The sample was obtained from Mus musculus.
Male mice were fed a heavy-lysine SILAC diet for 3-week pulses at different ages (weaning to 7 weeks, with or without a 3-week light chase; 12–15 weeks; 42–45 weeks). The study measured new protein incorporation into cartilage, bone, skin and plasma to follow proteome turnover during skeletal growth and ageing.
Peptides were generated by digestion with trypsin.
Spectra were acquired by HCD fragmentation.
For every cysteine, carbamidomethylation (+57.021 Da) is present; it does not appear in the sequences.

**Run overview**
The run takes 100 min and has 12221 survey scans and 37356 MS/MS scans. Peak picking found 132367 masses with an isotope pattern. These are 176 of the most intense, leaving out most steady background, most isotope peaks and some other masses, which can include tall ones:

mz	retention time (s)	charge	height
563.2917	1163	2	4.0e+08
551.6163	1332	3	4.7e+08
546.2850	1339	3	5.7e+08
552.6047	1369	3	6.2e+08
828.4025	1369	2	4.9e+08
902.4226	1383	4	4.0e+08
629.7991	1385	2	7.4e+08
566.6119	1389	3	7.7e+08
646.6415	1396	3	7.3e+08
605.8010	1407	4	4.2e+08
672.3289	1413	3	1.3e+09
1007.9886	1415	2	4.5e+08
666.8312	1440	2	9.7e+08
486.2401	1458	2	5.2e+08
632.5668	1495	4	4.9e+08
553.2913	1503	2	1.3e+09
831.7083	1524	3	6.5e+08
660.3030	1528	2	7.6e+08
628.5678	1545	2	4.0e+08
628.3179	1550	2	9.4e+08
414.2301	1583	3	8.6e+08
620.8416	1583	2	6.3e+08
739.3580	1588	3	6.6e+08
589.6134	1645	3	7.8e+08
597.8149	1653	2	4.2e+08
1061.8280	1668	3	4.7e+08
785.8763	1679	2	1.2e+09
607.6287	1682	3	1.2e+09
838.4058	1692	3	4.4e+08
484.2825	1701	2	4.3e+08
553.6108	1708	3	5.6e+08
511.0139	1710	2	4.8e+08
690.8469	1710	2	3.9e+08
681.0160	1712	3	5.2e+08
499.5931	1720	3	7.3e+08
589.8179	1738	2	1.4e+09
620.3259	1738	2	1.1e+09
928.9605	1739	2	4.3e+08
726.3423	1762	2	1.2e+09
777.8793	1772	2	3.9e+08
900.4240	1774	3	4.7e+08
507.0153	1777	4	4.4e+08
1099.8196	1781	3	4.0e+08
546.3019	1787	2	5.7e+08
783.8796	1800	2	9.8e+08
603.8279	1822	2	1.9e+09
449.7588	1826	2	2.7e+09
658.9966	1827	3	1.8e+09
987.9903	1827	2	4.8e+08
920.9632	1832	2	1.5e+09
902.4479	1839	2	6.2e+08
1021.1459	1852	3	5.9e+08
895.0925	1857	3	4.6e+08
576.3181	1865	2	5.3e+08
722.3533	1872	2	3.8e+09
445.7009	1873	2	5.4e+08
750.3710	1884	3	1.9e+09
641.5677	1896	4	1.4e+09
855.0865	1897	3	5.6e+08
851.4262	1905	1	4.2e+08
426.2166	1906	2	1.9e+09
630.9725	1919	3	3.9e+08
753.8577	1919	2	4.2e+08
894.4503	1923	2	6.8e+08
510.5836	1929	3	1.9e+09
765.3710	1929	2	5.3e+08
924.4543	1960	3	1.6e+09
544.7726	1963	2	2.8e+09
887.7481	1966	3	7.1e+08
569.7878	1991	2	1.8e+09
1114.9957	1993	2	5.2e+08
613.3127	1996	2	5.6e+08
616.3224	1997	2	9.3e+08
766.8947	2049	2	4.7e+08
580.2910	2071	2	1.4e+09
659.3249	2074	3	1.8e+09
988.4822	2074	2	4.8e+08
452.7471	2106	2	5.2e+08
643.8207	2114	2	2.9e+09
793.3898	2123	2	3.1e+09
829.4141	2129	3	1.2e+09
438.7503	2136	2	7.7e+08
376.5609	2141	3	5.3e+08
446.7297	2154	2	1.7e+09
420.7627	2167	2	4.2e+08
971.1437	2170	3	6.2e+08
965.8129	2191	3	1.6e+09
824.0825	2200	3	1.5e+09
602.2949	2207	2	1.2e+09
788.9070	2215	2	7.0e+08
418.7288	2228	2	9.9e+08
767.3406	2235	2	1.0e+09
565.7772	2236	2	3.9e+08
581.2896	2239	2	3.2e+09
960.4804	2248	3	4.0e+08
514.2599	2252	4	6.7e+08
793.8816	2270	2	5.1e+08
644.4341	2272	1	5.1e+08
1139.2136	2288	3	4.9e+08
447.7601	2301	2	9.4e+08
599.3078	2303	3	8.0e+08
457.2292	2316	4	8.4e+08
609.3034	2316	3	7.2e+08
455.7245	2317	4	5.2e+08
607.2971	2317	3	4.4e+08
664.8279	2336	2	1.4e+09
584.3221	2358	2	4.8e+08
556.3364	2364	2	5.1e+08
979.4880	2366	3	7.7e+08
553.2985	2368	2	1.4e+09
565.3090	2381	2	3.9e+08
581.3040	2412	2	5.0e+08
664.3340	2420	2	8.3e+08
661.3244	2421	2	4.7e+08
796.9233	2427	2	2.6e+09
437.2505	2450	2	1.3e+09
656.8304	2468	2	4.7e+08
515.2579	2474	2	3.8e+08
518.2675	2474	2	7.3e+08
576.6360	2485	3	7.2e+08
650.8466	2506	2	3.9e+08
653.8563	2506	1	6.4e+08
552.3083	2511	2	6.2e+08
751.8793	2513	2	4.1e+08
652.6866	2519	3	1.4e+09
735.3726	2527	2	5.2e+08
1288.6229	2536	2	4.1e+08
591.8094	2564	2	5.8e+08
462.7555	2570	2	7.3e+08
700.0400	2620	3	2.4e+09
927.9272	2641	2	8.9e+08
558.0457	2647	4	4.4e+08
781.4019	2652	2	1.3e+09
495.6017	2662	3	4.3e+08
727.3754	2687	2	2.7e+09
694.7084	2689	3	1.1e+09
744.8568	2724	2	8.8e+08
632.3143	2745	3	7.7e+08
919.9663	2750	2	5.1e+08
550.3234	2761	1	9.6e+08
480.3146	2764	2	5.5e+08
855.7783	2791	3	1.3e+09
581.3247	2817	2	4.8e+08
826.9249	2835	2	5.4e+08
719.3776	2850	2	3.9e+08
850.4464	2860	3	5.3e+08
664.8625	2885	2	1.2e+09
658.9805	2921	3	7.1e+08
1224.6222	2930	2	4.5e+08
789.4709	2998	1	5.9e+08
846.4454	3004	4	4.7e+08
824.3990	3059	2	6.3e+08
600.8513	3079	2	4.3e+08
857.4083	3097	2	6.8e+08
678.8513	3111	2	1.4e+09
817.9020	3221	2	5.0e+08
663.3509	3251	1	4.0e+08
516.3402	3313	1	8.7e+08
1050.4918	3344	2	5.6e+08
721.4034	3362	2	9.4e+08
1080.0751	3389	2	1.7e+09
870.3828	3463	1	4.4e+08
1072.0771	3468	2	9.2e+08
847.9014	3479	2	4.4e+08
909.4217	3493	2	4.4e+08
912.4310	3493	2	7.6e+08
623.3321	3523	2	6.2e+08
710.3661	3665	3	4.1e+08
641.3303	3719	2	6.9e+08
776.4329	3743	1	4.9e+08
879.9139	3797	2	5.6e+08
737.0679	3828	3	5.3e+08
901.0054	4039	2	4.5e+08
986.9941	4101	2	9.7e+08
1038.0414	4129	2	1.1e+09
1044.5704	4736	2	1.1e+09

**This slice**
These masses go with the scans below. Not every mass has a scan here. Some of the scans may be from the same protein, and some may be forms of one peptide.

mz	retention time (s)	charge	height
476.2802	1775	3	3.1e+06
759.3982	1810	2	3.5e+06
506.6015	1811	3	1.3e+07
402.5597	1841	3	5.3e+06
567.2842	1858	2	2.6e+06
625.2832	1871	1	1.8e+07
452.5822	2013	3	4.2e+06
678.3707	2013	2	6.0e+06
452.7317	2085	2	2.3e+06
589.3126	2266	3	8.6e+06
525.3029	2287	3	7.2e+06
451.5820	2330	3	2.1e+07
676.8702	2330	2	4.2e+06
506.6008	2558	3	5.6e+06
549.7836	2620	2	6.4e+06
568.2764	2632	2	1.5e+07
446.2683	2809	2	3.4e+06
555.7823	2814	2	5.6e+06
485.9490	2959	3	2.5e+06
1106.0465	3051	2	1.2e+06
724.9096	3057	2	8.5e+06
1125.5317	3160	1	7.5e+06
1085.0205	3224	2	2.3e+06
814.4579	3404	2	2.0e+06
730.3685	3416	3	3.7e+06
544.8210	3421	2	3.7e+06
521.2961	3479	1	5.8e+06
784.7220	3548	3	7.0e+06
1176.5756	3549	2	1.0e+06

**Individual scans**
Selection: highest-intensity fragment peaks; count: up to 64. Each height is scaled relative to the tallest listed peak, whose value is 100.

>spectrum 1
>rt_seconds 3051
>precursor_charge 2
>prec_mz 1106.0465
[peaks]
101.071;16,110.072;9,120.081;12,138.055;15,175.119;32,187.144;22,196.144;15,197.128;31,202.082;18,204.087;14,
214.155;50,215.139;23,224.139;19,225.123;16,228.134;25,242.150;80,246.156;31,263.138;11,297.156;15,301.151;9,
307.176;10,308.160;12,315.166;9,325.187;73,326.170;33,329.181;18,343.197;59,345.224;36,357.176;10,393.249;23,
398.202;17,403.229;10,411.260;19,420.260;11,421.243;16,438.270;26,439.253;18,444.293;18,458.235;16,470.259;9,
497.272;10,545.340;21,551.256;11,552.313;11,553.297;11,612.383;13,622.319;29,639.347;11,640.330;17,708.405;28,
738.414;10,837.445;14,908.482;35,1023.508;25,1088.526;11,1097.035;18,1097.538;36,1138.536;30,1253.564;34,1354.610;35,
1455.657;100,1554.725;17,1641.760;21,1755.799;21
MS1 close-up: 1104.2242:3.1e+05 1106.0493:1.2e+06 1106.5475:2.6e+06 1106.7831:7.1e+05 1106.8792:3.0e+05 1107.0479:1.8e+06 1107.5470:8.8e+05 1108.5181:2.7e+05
Proposed peptide: QLTINSVTTDDDAEYTVVAR - confident, 99%
Assigned peaks: 101.07 -> a1, 175.12 -> y1, 187.14 -> int. LT-CO, 197.13 -> int. LT-H2O, 202.08 -> int. NS, 214.16 -> a2, 215.14 -> int. LT, 224.14 -> b2-H2O, 225.12 -> b2-NH3, 228.13 -> int. IN, 242.15 -> b2, 246.16 -> y2, 297.16 -> int. INS-H2O, 301.15 -> int. NSV, 315.17 -> int. INS, 325.19 -> b3-H2O, 326.17 -> b3-NH3, 329.18 -> int. TIN, 343.20 -> b3, 345.22 -> y3, 438.27 -> b4-H2O, 439.25 -> b4-NH3, 444.29 -> y4, 545.34 -> y5, 552.31 -> b5-H2O, 553.30 -> b5-NH3, 639.35 -> b6-H2O, 640.33 -> b6-NH3, 708.41 -> y6, 738.41 -> b7-H2O, 837.45 -> y7, 908.48 -> y8, 1023.51 -> y9, 1097.04 -> precursor-H2O²⁺, 1097.54 -> precursor-NH3²⁺, 1138.54 -> y10, 1253.56 -> y11, 1354.61 -> y12, 1455.66 -> y13, 1554.73 -> y14, 1641.76 -> y15, 1755.80 -> y16

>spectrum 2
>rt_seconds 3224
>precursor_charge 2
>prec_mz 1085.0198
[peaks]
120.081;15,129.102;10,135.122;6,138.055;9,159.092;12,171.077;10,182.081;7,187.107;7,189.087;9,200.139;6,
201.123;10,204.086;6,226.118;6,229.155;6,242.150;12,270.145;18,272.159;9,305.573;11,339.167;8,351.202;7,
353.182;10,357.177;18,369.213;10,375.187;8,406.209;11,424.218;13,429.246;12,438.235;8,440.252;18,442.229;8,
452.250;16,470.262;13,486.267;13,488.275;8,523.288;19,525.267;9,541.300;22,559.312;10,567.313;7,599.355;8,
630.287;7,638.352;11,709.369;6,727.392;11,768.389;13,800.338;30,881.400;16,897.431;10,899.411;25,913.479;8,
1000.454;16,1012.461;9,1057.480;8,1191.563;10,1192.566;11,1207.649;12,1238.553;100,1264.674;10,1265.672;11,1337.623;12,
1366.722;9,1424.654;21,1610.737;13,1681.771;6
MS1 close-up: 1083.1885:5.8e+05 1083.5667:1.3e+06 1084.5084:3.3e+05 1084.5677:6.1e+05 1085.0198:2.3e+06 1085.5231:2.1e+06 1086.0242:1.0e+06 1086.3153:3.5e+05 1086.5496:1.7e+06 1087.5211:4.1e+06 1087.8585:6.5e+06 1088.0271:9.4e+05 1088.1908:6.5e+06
Proposed peptide: TSVSLAWSVPEDEGGSKVTGY - confident, 99%
Assigned peaks: 159.09 -> imm(W), 171.08 -> b2-H2O, 182.08 -> y1, 187.11 -> int. SV, 189.09 -> b2, 201.12 -> int. SL, 270.15 -> b3-H2O, 272.16 -> int. SLA, 357.18 -> b4-H2O, 375.19 -> b4, 470.26 -> b5-H2O, 488.28 -> b5, 541.30 -> b6-H2O, 559.31 -> b6, 567.31 -> y5, 768.39 -> y8, 897.43 -> y9, 913.48 -> b9-H2O, 1012.46 -> y10, 1238.55 -> y12, 1337.62 -> y13, 1424.65 -> y14, 1610.74 -> y15, 1681.77 -> y16

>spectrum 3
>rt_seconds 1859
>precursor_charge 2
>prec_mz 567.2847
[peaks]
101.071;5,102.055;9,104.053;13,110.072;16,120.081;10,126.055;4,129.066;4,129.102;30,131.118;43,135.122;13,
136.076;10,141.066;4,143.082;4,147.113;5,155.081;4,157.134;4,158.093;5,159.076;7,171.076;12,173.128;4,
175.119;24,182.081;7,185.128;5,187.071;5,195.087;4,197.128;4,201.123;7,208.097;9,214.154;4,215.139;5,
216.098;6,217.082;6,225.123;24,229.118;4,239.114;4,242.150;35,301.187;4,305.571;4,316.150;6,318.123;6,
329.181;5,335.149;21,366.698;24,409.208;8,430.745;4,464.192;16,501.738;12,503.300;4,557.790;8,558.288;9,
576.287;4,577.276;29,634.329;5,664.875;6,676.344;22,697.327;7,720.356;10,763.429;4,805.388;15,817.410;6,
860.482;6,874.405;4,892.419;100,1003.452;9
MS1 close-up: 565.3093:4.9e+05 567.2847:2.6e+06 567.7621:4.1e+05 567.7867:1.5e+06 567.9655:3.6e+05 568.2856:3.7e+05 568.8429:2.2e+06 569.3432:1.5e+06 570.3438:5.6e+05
Proposed peptide: LQSEVIECR - confident, 99%
Assigned peaks: 101.07 -> imm(Q), 102.06 -> imm(E), 158.09 -> y1-NH3, 175.12 -> y1, 201.12 -> int. EV-CO, 214.15 -> a2, 216.10 -> int. QS, 217.08 -> int. SE, 225.12 -> b2-NH3, 229.12 -> int. EV, 242.15 -> b2, 301.19 -> a3, 316.15 -> int. SEV, 318.12 -> y2-NH3, 329.18 -> b3, 335.15 -> y2, 464.19 -> y3, 501.74 -> y8-H2O²⁺, 577.28 -> y4, 676.34 -> y5, 805.39 -> y6, 874.41 -> y7-H2O, 892.42 -> y7, 1003.45 -> y8-NH3

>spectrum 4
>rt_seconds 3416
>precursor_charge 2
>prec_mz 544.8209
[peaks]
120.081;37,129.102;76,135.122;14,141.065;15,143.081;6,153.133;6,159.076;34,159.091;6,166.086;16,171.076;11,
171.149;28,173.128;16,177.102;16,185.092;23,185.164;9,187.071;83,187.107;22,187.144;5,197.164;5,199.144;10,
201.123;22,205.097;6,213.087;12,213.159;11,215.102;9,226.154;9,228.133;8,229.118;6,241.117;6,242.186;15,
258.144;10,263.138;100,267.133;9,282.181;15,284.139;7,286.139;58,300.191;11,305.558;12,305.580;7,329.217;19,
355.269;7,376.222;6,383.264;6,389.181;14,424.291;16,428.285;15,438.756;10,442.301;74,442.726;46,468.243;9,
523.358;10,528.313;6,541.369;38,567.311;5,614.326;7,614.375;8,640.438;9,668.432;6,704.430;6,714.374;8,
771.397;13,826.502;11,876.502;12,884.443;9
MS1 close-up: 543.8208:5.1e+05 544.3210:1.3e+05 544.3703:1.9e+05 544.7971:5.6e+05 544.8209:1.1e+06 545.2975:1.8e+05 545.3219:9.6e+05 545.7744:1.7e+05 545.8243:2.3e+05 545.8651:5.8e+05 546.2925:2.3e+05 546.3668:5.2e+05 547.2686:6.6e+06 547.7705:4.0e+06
Proposed peptide: GEVVSIKIPF - confident, 99%
Assigned peaks: 120.08 -> imm(F), 159.08 -> a2, 166.09 -> y1, 187.07 -> b2, 258.14 -> a3, 263.14 -> y2, 282.18 -> int. VSI-H2O, 286.14 -> b3, 300.19 -> int. VSI, 329.22 -> int. SIK, 355.27 -> int. IKI, 376.22 -> y3, 428.29 -> int. VSIK, 442.30 -> int. SIKI, 567.31 -> b6-H2O, 704.43 -> y6, 826.50 -> b8

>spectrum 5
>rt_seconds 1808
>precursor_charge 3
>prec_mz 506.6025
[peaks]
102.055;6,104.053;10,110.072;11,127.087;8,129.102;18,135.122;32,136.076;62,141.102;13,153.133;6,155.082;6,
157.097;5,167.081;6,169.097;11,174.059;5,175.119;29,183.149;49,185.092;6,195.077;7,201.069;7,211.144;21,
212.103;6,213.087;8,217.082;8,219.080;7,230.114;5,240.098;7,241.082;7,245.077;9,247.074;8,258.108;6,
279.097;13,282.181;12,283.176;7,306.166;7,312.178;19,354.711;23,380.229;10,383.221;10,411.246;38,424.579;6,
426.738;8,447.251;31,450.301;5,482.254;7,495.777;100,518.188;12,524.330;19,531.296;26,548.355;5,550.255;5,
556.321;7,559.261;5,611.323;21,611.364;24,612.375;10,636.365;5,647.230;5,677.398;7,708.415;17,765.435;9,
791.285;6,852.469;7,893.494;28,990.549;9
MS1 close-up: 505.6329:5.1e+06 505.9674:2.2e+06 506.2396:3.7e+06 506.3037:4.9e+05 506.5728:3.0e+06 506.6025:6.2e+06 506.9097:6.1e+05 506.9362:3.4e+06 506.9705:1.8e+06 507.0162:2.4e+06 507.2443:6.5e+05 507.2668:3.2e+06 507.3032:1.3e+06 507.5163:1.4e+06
Proposed peptide: MDPIAPPGKPQNPR - probable, 90%
Assigned peaks: 104.05 -> imm(M), 175.12 -> y1, 219.08 -> a2, 247.07 -> b2, 282.18 -> int. PIA, 283.18 -> int. PGK, 306.17 -> y5²⁺, 380.23 -> int. PPGK, 424.58 -> y12³⁺, 447.25 -> y8²⁺, 495.78 -> y9²⁺, 531.30 -> y10²⁺, 611.32 -> y5, 636.37 -> y12²⁺, 893.49 -> y8, 990.55 -> y9

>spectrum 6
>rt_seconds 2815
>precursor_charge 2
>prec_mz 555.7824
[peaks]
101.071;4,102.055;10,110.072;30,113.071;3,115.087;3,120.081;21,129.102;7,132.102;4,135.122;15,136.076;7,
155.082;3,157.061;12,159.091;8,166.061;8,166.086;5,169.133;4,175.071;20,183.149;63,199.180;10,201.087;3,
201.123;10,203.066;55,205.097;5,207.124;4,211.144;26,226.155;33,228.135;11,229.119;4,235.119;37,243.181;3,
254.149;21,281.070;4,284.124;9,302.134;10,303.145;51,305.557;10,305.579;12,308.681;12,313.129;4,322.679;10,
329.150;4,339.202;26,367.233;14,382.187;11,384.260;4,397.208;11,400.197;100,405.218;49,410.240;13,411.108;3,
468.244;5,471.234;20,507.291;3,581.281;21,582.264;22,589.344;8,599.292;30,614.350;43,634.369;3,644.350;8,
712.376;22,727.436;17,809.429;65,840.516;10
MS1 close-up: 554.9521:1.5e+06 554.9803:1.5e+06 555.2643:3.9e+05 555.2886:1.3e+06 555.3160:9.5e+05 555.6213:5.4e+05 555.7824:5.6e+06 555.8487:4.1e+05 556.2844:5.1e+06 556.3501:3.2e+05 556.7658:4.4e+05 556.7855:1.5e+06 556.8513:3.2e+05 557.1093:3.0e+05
Proposed peptide: SDVPIQAPHF - confident, 99%
Assigned peaks: 101.07 -> imm(Q), 110.07 -> imm(H), 120.08 -> imm(F), 166.09 -> y1, 175.07 -> a2, 183.15 -> int. PI-CO, 203.07 -> b2, 207.12 -> int. PH-CO, 211.14 -> int. PI, 235.12 -> int. PH, 284.12 -> b3-H2O, 302.13 -> b3, 303.15 -> y2, 339.20 -> int. PIQ, 382.19 -> y3-H2O, 400.20 -> y3, 405.22 -> y7²⁺, 410.24 -> int. PIQA, 471.23 -> y4, 507.29 -> int. PIQAP, 582.26 -> y5-NH3, 599.29 -> y5, 644.35 -> int. PIQAPH, 712.38 -> y6, 809.43 -> y7

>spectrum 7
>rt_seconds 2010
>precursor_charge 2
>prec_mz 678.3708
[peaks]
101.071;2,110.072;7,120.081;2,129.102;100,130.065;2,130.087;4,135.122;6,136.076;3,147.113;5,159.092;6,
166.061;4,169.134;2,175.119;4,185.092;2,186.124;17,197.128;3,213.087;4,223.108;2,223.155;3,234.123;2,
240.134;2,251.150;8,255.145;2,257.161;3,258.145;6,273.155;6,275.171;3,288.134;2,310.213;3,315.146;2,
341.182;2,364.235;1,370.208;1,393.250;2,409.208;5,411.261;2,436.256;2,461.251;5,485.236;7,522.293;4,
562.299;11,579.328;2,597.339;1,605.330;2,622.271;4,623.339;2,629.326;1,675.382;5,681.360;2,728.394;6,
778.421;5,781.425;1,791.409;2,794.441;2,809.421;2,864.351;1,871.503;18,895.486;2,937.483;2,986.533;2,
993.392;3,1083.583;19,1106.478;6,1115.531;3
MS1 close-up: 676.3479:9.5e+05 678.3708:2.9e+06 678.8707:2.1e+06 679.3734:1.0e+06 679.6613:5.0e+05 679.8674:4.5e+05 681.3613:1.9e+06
Proposed peptide: SGKPDPVITWQK - confident, 99%
Assigned peaks: 101.07 -> imm(Q), 129.10 -> y1-H2O, 130.09 -> y1-NH3, 147.11 -> y1, 159.09 -> imm(W), 255.15 -> b3-H2O, 257.16 -> y2-H2O, 258.15 -> y2-NH3, 273.16 -> b3, 275.17 -> y2, 310.21 -> int. PVI, 341.18 -> b7²⁺, 370.21 -> b4, 409.21 -> int. PDPV, 411.26 -> int. PVIT, 436.26 -> y7²⁺, 461.25 -> y3, 485.24 -> b5, 522.29 -> int. PDPVI, 562.30 -> y4, 597.34 -> y10-H2O²⁺, 623.34 -> int. PDPVIT, 675.38 -> y5, 681.36 -> b7, 794.44 -> b8, 871.50 -> y7, 895.49 -> b9, 986.53 -> y8, 1083.58 -> y9

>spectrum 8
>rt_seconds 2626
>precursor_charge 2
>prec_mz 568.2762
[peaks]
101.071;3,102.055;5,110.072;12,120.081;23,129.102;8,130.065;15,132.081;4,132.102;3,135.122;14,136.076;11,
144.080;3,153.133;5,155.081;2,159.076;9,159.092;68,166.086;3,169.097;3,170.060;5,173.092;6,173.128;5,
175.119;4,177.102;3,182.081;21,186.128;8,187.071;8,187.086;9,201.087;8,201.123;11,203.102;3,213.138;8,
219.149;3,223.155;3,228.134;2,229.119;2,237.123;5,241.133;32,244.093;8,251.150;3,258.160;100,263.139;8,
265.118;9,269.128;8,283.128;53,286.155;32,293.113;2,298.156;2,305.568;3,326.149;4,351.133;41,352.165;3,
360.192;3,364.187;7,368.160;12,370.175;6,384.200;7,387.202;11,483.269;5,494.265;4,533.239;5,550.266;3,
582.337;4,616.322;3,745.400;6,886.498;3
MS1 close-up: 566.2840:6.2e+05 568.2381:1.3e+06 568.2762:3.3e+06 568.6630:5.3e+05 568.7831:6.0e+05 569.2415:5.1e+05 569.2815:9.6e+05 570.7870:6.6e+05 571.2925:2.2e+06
Proposed peptide: DAGFYVVCAK[+6.0201] - probable, 85%
Assigned peaks: 120.08 -> imm(F), 135.12 -> y1-H2O, 136.08 -> imm(Y), 153.13 -> y1, 159.08 -> a2, 187.07 -> b2, 244.09 -> b3, 384.20 -> y3, 483.27 -> y4, 582.34 -> y5, 745.40 -> y6

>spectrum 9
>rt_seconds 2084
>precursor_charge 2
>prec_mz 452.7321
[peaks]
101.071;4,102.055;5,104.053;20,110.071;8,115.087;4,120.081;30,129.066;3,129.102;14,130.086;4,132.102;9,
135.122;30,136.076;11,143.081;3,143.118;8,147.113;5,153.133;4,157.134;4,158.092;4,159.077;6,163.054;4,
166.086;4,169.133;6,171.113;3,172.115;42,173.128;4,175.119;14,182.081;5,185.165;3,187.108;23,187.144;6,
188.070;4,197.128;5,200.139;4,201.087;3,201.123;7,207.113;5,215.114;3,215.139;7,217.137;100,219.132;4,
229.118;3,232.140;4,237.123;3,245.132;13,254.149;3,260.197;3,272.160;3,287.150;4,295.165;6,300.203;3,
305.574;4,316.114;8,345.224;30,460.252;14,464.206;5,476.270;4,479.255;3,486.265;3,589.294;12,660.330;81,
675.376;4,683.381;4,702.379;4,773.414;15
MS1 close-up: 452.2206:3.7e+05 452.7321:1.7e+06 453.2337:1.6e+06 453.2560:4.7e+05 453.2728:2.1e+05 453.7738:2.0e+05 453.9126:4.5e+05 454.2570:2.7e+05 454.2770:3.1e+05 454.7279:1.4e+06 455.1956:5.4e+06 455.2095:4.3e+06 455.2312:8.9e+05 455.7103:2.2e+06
Proposed peptide: MIAEDLGR - confident, 99%
Assigned peaks: 102.06 -> imm(E), 104.05 -> imm(M), 143.12 -> int. LG-CO, 158.09 -> y1-NH3, 171.11 -> int. LG, 175.12 -> y1, 201.09 -> int. AE, 201.12 -> int. DL-CO, 215.11 -> y2-NH3, 217.14 -> a2, 229.12 -> int. DL, 232.14 -> y2, 245.13 -> b2, 316.11 -> int. AED, 345.22 -> y3, 460.25 -> y4, 589.29 -> y5, 660.33 -> y6, 773.41 -> y7

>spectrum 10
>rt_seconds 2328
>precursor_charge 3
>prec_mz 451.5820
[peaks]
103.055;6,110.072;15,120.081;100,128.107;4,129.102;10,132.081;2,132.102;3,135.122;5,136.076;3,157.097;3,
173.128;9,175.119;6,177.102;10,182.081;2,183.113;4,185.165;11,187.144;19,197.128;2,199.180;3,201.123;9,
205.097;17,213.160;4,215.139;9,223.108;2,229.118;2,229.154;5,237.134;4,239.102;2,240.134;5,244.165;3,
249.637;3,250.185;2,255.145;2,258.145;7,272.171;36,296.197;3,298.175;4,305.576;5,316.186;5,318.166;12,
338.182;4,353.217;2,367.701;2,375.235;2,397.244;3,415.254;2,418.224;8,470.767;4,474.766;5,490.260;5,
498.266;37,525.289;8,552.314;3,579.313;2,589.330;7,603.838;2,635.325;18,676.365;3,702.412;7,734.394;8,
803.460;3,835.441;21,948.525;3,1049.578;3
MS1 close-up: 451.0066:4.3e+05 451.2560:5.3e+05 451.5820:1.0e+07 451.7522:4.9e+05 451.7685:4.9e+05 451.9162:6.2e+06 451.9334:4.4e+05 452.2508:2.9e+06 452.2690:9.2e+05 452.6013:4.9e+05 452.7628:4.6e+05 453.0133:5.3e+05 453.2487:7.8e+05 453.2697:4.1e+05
Proposed peptide: FGVTITVHPEPR - confident, 99%
Assigned peaks: 110.07 -> imm(H), 120.08 -> imm(F), 129.10 -> int. GV-CO, 157.10 -> int. GV, 173.13 -> int. VT-CO, 175.12 -> y1, 177.10 -> a2, 183.11 -> int. VT-H2O, 187.14 -> int. TI-CO, 197.13 -> int. TI-H2O, 201.12 -> int. VT, 205.10 -> b2, 215.14 -> int. TI, 237.13 -> int. VH, 240.13 -> int. GVT-H2O, 249.64 -> y4²⁺, 255.15 -> y2-NH3, 258.15 -> int. GVT, 272.17 -> y2, 298.18 -> int. TIT-H2O, 316.19 -> int. TIT, 318.17 -> y5²⁺, 338.18 -> int. TVH, 367.70 -> y6²⁺, 415.25 -> int. VTIT, 418.22 -> y7²⁺, 474.77 -> y8²⁺, 498.27 -> y4, 525.29 -> y9²⁺, 635.33 -> y5, 734.39 -> y6, 835.44 -> y7, 948.53 -> y8, 1049.58 -> y9

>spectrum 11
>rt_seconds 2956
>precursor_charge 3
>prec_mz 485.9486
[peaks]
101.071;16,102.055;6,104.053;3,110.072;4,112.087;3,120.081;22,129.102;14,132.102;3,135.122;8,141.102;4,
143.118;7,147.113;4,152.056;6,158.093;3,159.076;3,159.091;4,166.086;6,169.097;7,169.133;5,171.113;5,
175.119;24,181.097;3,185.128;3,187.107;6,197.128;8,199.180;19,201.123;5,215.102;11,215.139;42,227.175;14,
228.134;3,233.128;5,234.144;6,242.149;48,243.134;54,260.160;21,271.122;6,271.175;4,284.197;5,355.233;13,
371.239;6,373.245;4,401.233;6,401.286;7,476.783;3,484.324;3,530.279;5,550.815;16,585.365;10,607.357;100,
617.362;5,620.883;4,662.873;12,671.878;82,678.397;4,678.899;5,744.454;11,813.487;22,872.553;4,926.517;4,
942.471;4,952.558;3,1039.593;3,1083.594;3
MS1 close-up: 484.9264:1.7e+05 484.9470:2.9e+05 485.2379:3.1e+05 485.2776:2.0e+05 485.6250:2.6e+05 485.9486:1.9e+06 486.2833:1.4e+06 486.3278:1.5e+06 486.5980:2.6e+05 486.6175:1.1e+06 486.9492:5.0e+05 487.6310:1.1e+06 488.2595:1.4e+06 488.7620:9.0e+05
Proposed peptide: IELMRPVSELIR - confident, 99%
Assigned peaks: 102.06 -> imm(E), 104.05 -> imm(M), 112.09 -> imm(R-NH3), 158.09 -> y1-NH3, 169.10 -> int. VS-H2O, 169.13 -> int. PV-CO, 175.12 -> y1, 187.11 -> int. VS, 197.13 -> int. PV, 199.18 -> int. LI-CO, 215.14 -> a2, 227.18 -> int. LI, 243.13 -> b2, 271.18 -> y2-NH3, 401.23 -> int. LMR, 401.29 -> y3, 476.78 -> y8-NH3²⁺, 550.82 -> y9²⁺, 607.36 -> y10²⁺, 617.36 -> y5, 662.87 -> y11-H2O²⁺, 671.88 -> y11²⁺, 813.49 -> y7, 926.52 -> b8, 952.56 -> y8-NH3, 1083.59 -> y9-NH3

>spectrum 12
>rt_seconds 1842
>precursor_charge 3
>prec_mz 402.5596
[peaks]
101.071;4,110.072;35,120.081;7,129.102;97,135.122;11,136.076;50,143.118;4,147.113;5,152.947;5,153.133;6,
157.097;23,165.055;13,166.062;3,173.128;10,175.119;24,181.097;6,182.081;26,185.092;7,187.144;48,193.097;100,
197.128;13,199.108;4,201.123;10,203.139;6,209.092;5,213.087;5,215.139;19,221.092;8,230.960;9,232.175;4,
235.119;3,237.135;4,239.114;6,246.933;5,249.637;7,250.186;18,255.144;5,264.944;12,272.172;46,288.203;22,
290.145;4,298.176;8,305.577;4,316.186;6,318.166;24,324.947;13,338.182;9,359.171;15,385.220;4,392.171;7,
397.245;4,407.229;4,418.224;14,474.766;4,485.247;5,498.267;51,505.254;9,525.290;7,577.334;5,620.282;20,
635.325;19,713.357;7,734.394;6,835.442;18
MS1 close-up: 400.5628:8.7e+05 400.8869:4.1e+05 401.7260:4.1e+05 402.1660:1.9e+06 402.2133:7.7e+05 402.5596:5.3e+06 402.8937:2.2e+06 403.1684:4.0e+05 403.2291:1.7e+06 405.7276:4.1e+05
Compared with scan 10, this peptide measures about 147.07 Da lighter. The peaks in common include scan 10's y4²⁺, y5, y5²⁺, y6, y7, y7²⁺, y8²⁺ and y9²⁺.
Proposed peptide: GVTITVHPEPR - confident, 99%
Assigned peaks: 110.07 -> imm(H), 129.10 -> a2, 157.10 -> b2, 175.12 -> y1, 249.64 -> y4²⁺, 255.14 -> y2-NH3, 272.17 -> y2, 298.18 -> int. TIT-H2O, 316.19 -> int. TIT, 318.17 -> y5²⁺, 338.18 -> int. TVH, 418.22 -> y7²⁺, 474.77 -> y8²⁺, 498.27 -> y4, 525.29 -> y9²⁺, 635.33 -> y5, 734.39 -> y6, 835.44 -> y7

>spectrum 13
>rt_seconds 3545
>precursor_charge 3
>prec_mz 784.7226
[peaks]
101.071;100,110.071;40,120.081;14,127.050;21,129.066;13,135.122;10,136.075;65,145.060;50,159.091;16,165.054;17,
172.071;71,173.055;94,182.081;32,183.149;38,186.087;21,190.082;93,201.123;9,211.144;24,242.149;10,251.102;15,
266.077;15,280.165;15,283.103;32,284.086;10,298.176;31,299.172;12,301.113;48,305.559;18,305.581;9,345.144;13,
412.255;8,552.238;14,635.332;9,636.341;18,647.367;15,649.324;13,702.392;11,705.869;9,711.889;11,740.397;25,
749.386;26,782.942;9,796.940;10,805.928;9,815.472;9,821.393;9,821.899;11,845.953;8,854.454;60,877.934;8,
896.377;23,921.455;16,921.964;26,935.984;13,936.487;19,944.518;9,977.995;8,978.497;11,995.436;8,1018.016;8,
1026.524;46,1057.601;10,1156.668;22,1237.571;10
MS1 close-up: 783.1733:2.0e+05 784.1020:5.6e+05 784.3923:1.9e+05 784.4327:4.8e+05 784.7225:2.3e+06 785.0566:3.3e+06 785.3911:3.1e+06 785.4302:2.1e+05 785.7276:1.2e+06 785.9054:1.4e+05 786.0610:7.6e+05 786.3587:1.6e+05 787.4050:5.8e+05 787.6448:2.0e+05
Proposed peptide: DGQPLSLGPHIEIVHEGLDYY - confident, 99%
Assigned peaks: 101.07 -> imm(Q), 110.07 -> imm(H), 136.08 -> imm(Y), 145.06 -> a2, 173.06 -> b2, 182.08 -> y1, 280.17 -> int. PLS-H2O, 283.10 -> b3-H2O, 284.09 -> b3-NH3, 298.18 -> int. PLS, 301.11 -> b3, 345.14 -> y2, 821.39 -> y14²⁺, 821.90 -> y14²⁺ isotope, 877.93 -> y15²⁺, 896.38 -> y7, 921.46 -> y16²⁺, 921.96 -> y16²⁺ isotope, 978.00 -> y17²⁺, 978.50 -> y17²⁺ isotope, 995.44 -> y8, 1026.52 -> y18²⁺, 1237.57 -> y10

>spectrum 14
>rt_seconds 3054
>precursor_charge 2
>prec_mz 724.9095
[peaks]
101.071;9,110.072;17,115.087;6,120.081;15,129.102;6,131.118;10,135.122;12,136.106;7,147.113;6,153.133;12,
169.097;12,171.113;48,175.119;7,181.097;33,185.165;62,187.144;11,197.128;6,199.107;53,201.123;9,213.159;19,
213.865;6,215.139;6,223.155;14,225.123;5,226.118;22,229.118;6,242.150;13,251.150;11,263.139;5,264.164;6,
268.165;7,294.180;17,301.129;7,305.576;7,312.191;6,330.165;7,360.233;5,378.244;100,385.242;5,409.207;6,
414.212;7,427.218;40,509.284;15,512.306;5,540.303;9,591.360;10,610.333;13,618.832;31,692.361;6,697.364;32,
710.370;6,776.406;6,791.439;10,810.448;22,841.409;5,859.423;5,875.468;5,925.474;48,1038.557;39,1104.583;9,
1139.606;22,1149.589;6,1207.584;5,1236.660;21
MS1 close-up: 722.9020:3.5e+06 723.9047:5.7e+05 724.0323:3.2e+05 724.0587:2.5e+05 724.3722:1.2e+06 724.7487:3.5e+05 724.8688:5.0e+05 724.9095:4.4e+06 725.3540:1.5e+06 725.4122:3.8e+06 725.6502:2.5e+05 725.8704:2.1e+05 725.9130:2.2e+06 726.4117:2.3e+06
Proposed peptide: VLPTIDLSTMPQK[+6.0201] - confident, 99%
Assigned peaks: 101.07 -> imm(Q), 135.12 -> y1-H2O, 136.11 -> y1-NH3, 153.13 -> y1, 171.11 -> int. PT-CO, 181.10 -> int. PT-H2O, 185.17 -> a2, 187.14 -> int. TI-CO, 197.13 -> int. TI-H2O, 199.11 -> int. PT, 201.12 -> int. LS, 213.16 -> b2, 215.14 -> int. TI, 226.12 -> int. PQ, 229.12 -> int. ID, 264.16 -> y2-NH3, 294.18 -> int. LPT-H2O, 312.19 -> int. LPT, 330.17 -> int. TID, 360.23 -> y3-H2O, 378.24 -> y3, 427.22 -> int. PTID, 509.28 -> y4, 540.30 -> int. PTIDL, 610.33 -> y5, 618.83 -> y11²⁺, 697.36 -> y6, 810.45 -> y7, 925.47 -> y8, 1038.56 -> y9, 1139.61 -> y10, 1236.66 -> y11

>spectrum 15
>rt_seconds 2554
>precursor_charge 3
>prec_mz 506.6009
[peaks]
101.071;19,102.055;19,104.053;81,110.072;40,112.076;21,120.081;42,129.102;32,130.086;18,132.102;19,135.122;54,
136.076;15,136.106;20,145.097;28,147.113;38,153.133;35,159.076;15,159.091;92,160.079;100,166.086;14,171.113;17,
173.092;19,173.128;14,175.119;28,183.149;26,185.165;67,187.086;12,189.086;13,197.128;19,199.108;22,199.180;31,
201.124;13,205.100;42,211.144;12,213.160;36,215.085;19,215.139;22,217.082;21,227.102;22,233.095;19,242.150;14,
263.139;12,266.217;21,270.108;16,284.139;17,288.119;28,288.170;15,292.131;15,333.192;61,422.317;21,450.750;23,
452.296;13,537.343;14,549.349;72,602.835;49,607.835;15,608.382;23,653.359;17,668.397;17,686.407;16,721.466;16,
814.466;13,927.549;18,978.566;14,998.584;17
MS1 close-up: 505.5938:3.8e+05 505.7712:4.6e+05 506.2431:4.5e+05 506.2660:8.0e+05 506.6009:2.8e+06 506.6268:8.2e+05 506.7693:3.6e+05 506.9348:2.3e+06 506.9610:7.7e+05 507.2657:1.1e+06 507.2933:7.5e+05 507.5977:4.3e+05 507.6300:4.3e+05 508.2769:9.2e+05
Proposed peptide: MTASEALQHPWLK[+6.0201] - confident, 99%
Assigned peaks: 101.07 -> imm(Q), 102.06 -> imm(E), 104.05 -> imm(M), 110.07 -> imm(H), 135.12 -> y1-H2O, 136.11 -> y1-NH3, 153.13 -> y1, 159.09 -> imm(W), 205.10 -> a2, 215.09 -> b2-H2O, 233.10 -> b2, 266.22 -> y2, 270.11 -> int. ASE-H2O, 288.12 -> int. ASE, 452.30 -> y3, 549.35 -> y4, 607.84 -> y10²⁺, 686.41 -> y5, 814.47 -> y6, 927.55 -> y7, 998.58 -> y8

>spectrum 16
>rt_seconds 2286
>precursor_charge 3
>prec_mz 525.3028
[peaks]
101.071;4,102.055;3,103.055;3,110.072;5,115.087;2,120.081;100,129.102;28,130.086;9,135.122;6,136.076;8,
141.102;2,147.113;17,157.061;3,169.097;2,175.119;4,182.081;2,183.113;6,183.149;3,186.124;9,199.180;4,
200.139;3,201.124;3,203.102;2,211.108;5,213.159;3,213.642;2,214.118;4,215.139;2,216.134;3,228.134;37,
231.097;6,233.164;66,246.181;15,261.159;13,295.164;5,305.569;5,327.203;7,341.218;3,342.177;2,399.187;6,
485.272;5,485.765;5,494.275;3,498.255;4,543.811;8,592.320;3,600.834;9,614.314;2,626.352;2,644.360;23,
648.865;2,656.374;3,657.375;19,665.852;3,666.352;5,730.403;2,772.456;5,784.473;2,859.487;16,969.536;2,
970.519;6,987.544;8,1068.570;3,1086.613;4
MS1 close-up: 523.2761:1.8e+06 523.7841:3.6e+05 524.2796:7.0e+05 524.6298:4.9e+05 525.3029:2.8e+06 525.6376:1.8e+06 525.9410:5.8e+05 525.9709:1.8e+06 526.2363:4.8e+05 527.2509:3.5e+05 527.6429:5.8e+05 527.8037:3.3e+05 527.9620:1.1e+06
Proposed peptide: FILNVQSKPTAEVK - confident, 99%
Assigned peaks: 101.07 -> imm(Q), 102.06 -> imm(E), 120.08 -> imm(F), 129.10 -> y1-H2O, 130.09 -> y1-NH3, 147.11 -> y1, 186.12 -> int. NV-CO, 200.14 -> int. LN-CO, 214.12 -> int. NV, 216.13 -> int. SK, 228.13 -> int. LN, 233.16 -> a2, 246.18 -> y2, 261.16 -> b2, 327.20 -> int. LNV, 341.22 -> int. ILN, 342.18 -> int. NVQ, 399.19 -> int. PTAE, 485.27 -> y9-H2O²⁺, 485.77 -> y9-NH3²⁺, 494.28 -> y9²⁺, 498.26 -> int. PTAEV, 543.81 -> y10²⁺, 592.32 -> y11-NH3²⁺, 600.83 -> y11²⁺, 626.35 -> y6-H2O, 644.36 -> y6, 648.87 -> y12-NH3²⁺, 657.38 -> y12²⁺, 772.46 -> y7, 859.49 -> y8, 969.54 -> y9-H2O, 970.52 -> y9-NH3, 987.54 -> y9, 1086.61 -> y10

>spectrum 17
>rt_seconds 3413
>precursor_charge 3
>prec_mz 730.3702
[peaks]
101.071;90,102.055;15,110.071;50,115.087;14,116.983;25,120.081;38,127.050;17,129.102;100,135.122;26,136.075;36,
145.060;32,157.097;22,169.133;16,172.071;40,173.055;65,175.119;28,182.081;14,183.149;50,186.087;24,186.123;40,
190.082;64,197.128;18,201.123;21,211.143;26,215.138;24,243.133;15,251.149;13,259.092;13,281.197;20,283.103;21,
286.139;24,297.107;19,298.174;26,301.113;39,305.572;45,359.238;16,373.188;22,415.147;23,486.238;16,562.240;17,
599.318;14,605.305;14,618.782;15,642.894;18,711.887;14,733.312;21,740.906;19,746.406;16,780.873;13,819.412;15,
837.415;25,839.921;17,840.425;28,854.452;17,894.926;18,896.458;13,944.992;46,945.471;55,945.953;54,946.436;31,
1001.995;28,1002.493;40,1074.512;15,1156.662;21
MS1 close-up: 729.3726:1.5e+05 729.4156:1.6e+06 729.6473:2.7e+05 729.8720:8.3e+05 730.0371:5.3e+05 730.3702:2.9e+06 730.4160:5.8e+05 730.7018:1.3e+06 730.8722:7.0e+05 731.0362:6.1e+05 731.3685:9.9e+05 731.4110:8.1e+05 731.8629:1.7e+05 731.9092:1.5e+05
Compared with scan 13, this peptide measures about 163.06 Da lighter. The peaks in common include that scan's b2, b3 and y1. Shifted by that mass, divided by the ion's charge: that scan's y7 to 733.31 (y6 here), y10 to 1074.51 (y9 here), y16²⁺ to 839.92 (y15²⁺ here), y17²⁺ to 896.46 (y16²⁺ here), y18²⁺ to 944.99 (y17²⁺ here).
Proposed peptide: DGQPLSLGPHIEIVHEGLDY - confident, 99%
Assigned peaks: 101.07 -> imm(Q), 102.06 -> imm(E), 110.07 -> imm(H), 136.08 -> imm(Y), 145.06 -> a2, 173.06 -> b2, 182.08 -> y1, 283.10 -> b3-H2O, 286.14 -> int. GLD, 297.11 -> y2, 298.17 -> int. PLS, 301.11 -> b3, 733.31 -> y6, 839.92 -> y15²⁺, 840.43 -> y15²⁺ isotope, 896.46 -> y16²⁺, 944.99 -> y17²⁺, 945.47 -> y8, 1002.49 -> b10, 1074.51 -> y9

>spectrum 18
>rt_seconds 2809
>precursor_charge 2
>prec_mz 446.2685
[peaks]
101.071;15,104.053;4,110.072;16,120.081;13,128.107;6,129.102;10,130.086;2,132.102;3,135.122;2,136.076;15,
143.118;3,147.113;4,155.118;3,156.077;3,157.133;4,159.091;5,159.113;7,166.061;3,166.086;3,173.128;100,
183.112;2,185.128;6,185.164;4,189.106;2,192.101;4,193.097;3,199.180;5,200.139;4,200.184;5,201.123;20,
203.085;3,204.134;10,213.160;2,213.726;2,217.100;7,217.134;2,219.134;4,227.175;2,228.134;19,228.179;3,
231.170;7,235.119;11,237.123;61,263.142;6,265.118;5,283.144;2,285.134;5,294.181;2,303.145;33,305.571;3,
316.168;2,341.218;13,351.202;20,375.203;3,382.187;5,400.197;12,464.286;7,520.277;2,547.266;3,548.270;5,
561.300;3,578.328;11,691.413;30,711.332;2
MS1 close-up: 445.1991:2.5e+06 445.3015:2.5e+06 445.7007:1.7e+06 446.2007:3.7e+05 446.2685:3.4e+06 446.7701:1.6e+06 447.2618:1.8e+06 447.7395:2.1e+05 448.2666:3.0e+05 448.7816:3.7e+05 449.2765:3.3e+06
Proposed peptide: TVINLFGK - confident, 99%
Assigned peaks: 120.08 -> imm(F), 129.10 -> y1-H2O, 130.09 -> y1-NH3, 147.11 -> y1, 173.13 -> a2, 183.11 -> b2-H2O, 201.12 -> b2, 204.13 -> y2, 341.22 -> int. INL, 351.20 -> y3, 375.20 -> int. NLF, 464.29 -> y4, 561.30 -> y5-NH3, 578.33 -> y5, 691.41 -> y6

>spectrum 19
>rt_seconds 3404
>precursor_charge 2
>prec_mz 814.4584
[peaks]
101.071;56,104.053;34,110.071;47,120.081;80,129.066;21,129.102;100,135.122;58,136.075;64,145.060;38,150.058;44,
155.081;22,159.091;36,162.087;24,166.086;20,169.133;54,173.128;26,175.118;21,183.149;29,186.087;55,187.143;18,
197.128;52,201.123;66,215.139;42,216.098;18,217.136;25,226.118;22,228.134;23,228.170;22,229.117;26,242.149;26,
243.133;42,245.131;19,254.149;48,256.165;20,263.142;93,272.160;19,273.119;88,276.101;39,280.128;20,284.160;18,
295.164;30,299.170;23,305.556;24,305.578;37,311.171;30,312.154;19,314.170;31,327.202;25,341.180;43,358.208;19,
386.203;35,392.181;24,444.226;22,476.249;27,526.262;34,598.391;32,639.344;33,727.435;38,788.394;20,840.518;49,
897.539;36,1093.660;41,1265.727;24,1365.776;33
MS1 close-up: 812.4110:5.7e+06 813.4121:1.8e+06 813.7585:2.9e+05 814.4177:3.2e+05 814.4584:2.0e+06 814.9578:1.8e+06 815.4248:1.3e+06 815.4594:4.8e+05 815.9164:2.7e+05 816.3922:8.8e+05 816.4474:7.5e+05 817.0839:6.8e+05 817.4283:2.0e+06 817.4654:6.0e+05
Proposed peptide: VKVASIEIGPVSGQIM - confident, 99%
Assigned peaks: 101.07 -> imm(Q), 104.05 -> imm(M), 150.06 -> y1, 228.17 -> b2, 245.13 -> y2-H2O, 263.14 -> y2, 598.39 -> b6, 727.44 -> b7, 788.39 -> y8, 840.52 -> b8, 897.54 -> b9, 1093.66 -> b11, 1365.78 -> b14

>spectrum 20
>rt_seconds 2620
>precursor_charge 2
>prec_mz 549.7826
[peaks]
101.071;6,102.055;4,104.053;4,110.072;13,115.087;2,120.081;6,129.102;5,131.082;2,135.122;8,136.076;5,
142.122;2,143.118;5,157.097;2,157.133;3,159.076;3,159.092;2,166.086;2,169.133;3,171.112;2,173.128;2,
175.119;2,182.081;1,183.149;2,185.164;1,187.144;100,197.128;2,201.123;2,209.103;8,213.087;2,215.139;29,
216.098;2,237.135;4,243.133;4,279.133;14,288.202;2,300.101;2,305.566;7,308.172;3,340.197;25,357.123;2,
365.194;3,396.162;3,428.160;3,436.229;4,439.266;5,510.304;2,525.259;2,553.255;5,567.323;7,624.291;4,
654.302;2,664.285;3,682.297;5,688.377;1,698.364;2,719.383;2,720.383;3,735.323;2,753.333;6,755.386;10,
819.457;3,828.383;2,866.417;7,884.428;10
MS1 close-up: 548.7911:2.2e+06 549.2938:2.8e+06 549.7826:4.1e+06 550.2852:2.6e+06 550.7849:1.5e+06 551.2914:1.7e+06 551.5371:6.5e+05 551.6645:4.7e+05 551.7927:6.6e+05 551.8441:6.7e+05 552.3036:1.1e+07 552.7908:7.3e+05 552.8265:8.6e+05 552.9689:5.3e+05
Proposed peptide: TLEGMGAVHAL - confident, 99%
Assigned peaks: 102.06 -> imm(E), 104.05 -> imm(M), 110.07 -> imm(H), 143.12 -> int. AV-CO, 171.11 -> int. AV, 187.14 -> a2, 197.13 -> b2-H2O, 209.10 -> int. HA, 215.14 -> b2, 237.14 -> int. VH, 243.13 -> int. LE, 308.17 -> int. AVH, 340.20 -> y3, 365.19 -> int. GAVH, 439.27 -> y4, 510.30 -> y5, 567.32 -> y6, 698.36 -> y7, 755.39 -> y8, 866.42 -> y9-H2O, 884.43 -> y9

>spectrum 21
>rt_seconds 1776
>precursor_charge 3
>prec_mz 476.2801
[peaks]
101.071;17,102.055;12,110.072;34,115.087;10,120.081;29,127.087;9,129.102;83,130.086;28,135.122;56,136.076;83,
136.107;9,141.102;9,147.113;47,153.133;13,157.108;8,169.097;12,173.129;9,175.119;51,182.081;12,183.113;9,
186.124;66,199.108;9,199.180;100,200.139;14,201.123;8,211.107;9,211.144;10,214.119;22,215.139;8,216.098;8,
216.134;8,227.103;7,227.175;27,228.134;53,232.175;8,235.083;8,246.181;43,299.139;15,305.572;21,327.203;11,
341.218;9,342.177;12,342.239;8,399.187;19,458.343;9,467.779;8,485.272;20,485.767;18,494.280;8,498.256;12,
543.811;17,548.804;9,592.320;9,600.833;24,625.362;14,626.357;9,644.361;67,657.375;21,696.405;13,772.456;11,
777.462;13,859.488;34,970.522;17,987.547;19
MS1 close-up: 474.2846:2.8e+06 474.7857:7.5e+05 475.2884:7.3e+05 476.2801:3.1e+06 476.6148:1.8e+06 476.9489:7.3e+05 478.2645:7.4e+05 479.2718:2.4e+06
Compared with scan 16, this peptide measures about 147.07 Da lighter. Shared peaks include scan 16's y6, y7, y8, y9, y9²⁺, y10²⁺, y11²⁺ and y12²⁺.
Proposed peptide: ILNVQSKPTAEVK - confident, 99%
Assigned peaks: 101.07 -> imm(Q), 102.06 -> imm(E), 129.10 -> y1-H2O, 130.09 -> y1-NH3, 147.11 -> y1, 199.18 -> a2, 227.18 -> b2, 246.18 -> y2, 327.20 -> int. LNV, 341.22 -> b3, 342.18 -> int. NVQ, 399.19 -> int. PTAE, 485.27 -> y9-H2O²⁺, 485.77 -> y9-NH3²⁺, 494.28 -> y9²⁺, 498.26 -> int. PTAEV, 543.81 -> y10²⁺, 592.32 -> y11-NH3²⁺, 600.83 -> y11²⁺, 644.36 -> y6, 657.38 -> y12²⁺, 772.46 -> y7, 859.49 -> y8, 970.52 -> y9-NH3, 987.55 -> y9

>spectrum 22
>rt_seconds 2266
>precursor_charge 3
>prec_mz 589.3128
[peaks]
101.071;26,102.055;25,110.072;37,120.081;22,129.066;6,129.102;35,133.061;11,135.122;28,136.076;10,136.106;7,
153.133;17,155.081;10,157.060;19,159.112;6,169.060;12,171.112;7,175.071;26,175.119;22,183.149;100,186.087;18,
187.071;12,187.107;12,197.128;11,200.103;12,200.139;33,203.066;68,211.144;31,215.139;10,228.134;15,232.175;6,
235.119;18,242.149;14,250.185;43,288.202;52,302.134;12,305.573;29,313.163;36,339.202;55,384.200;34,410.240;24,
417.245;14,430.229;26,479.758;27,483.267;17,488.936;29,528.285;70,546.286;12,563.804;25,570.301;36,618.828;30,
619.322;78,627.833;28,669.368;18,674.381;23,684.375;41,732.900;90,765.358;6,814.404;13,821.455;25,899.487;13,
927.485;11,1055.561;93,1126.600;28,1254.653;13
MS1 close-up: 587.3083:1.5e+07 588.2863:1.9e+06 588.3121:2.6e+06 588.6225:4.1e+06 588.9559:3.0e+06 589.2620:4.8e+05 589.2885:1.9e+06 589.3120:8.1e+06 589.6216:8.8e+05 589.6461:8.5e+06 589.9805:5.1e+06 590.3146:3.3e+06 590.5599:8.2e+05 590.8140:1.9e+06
Relative to scan 6, this peptide measures about 655.37 Da heavier. The peaks in common include that scan's b2 and b3. Shifted by that mass, divided by the ion's charge: scan 6's y1 to 821.46 (y6 here), y3 to 1055.56 (y8 here), y4 to 1126.60 (y9 here), y5 to 1254.65 (y10 here), y7²⁺ to 732.90 (y12²⁺ here).
Proposed peptide: SDVPIQAPHFKEELR - confident, 99%
Assigned peaks: 101.07 -> imm(Q), 102.06 -> imm(E), 110.07 -> imm(H), 120.08 -> imm(F), 175.07 -> a2, 175.12 -> y1, 183.15 -> int. PI-CO, 197.13 -> int. VP, 200.10 -> int. QA, 203.07 -> b2, 211.14 -> int. PI, 235.12 -> int. PH, 242.15 -> int. IQ, 288.20 -> y2, 302.13 -> b3, 339.20 -> int. PIQ, 410.24 -> int. PIQA, 417.25 -> y3, 479.76 -> y7²⁺, 488.94 -> y12³⁺, 528.29 -> y8²⁺, 546.29 -> y4, 563.80 -> y9²⁺, 618.83 -> y10-H2O²⁺, 619.32 -> y10-NH3²⁺, 627.83 -> y10²⁺, 674.38 -> y5, 684.38 -> y11²⁺, 732.90 -> y12²⁺, 821.46 -> y6, 1055.56 -> y8, 1126.60 -> y9, 1254.65 -> y10

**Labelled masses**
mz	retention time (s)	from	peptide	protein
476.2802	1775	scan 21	ILNVQSKPTAEVK	Ttn
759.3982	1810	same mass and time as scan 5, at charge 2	MDPIAPPGKPQNPR	Ttn
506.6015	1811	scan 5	MDPIAPPGKPQNPR	Ttn
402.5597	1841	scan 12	GVTITVHPEPR	Ttn
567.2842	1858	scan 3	LQSEVIECR	Ttn
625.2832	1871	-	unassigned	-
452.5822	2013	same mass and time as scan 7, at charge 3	SGKPDPVITWQK	Ttn
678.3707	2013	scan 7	SGKPDPVITWQK	Ttn
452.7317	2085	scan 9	MIAEDLGR	Ttn
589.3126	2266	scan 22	SDVPIQAPHFKEELR	Ttn
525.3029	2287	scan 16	FILNVQSKPTAEVK	Ttn
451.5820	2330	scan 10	FGVTITVHPEPR	Ttn
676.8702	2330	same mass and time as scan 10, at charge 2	FGVTITVHPEPR	Ttn
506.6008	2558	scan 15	MTASEALQHPWLK[+6.0201]	Ttn
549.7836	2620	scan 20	TLEGMGAVHAL	Ttn
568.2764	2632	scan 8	DAGFYVVCAK[+6.0201]	Ttn
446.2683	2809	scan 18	TVINLFGK	Ttn
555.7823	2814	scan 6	SDVPIQAPHF	Ttn
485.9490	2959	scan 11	IELMRPVSELIR	Ttn
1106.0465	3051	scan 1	QLTINSVTTDDDAEYTVVAR	Ttn
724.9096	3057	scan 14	VLPTIDLSTMPQK[+6.0201]	Ttn
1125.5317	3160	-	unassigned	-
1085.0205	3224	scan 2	TSVSLAWSVPEDEGGSKVTGY	Ttn
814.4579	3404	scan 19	VKVASIEIGPVSGQIM	Ttn
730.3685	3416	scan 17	DGQPLSLGPHIEIVHEGLDY	Ttn
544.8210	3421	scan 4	GEVVSIKIPF	Ttn
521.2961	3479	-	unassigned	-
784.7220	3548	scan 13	DGQPLSLGPHIEIVHEGLDYY	Ttn
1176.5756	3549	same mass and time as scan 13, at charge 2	DGQPLSLGPHIEIVHEGLDYY	Ttn

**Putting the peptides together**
- Scans 1, 2, 3, 4, 5, 6, 7, 8, 9, 10, 11, 12, 13, 14, 15, 16, 17, 18, 19, 20, 21 and 22: 22 peptides of Titin (Ttn, A2ASS6). These scans cover residues 31523-31535, 31707-31715, 31816-31829, 31836-31856, 32710-32724, 32819-32829, 32831-32852, 32884-32893, 32969-32976, 33041-33048, 33283-33295, 33349-33364, 33497-33508, 33537-33556, 33619-33639, 34069-34080 and 34182-34195 of its 35213 residues.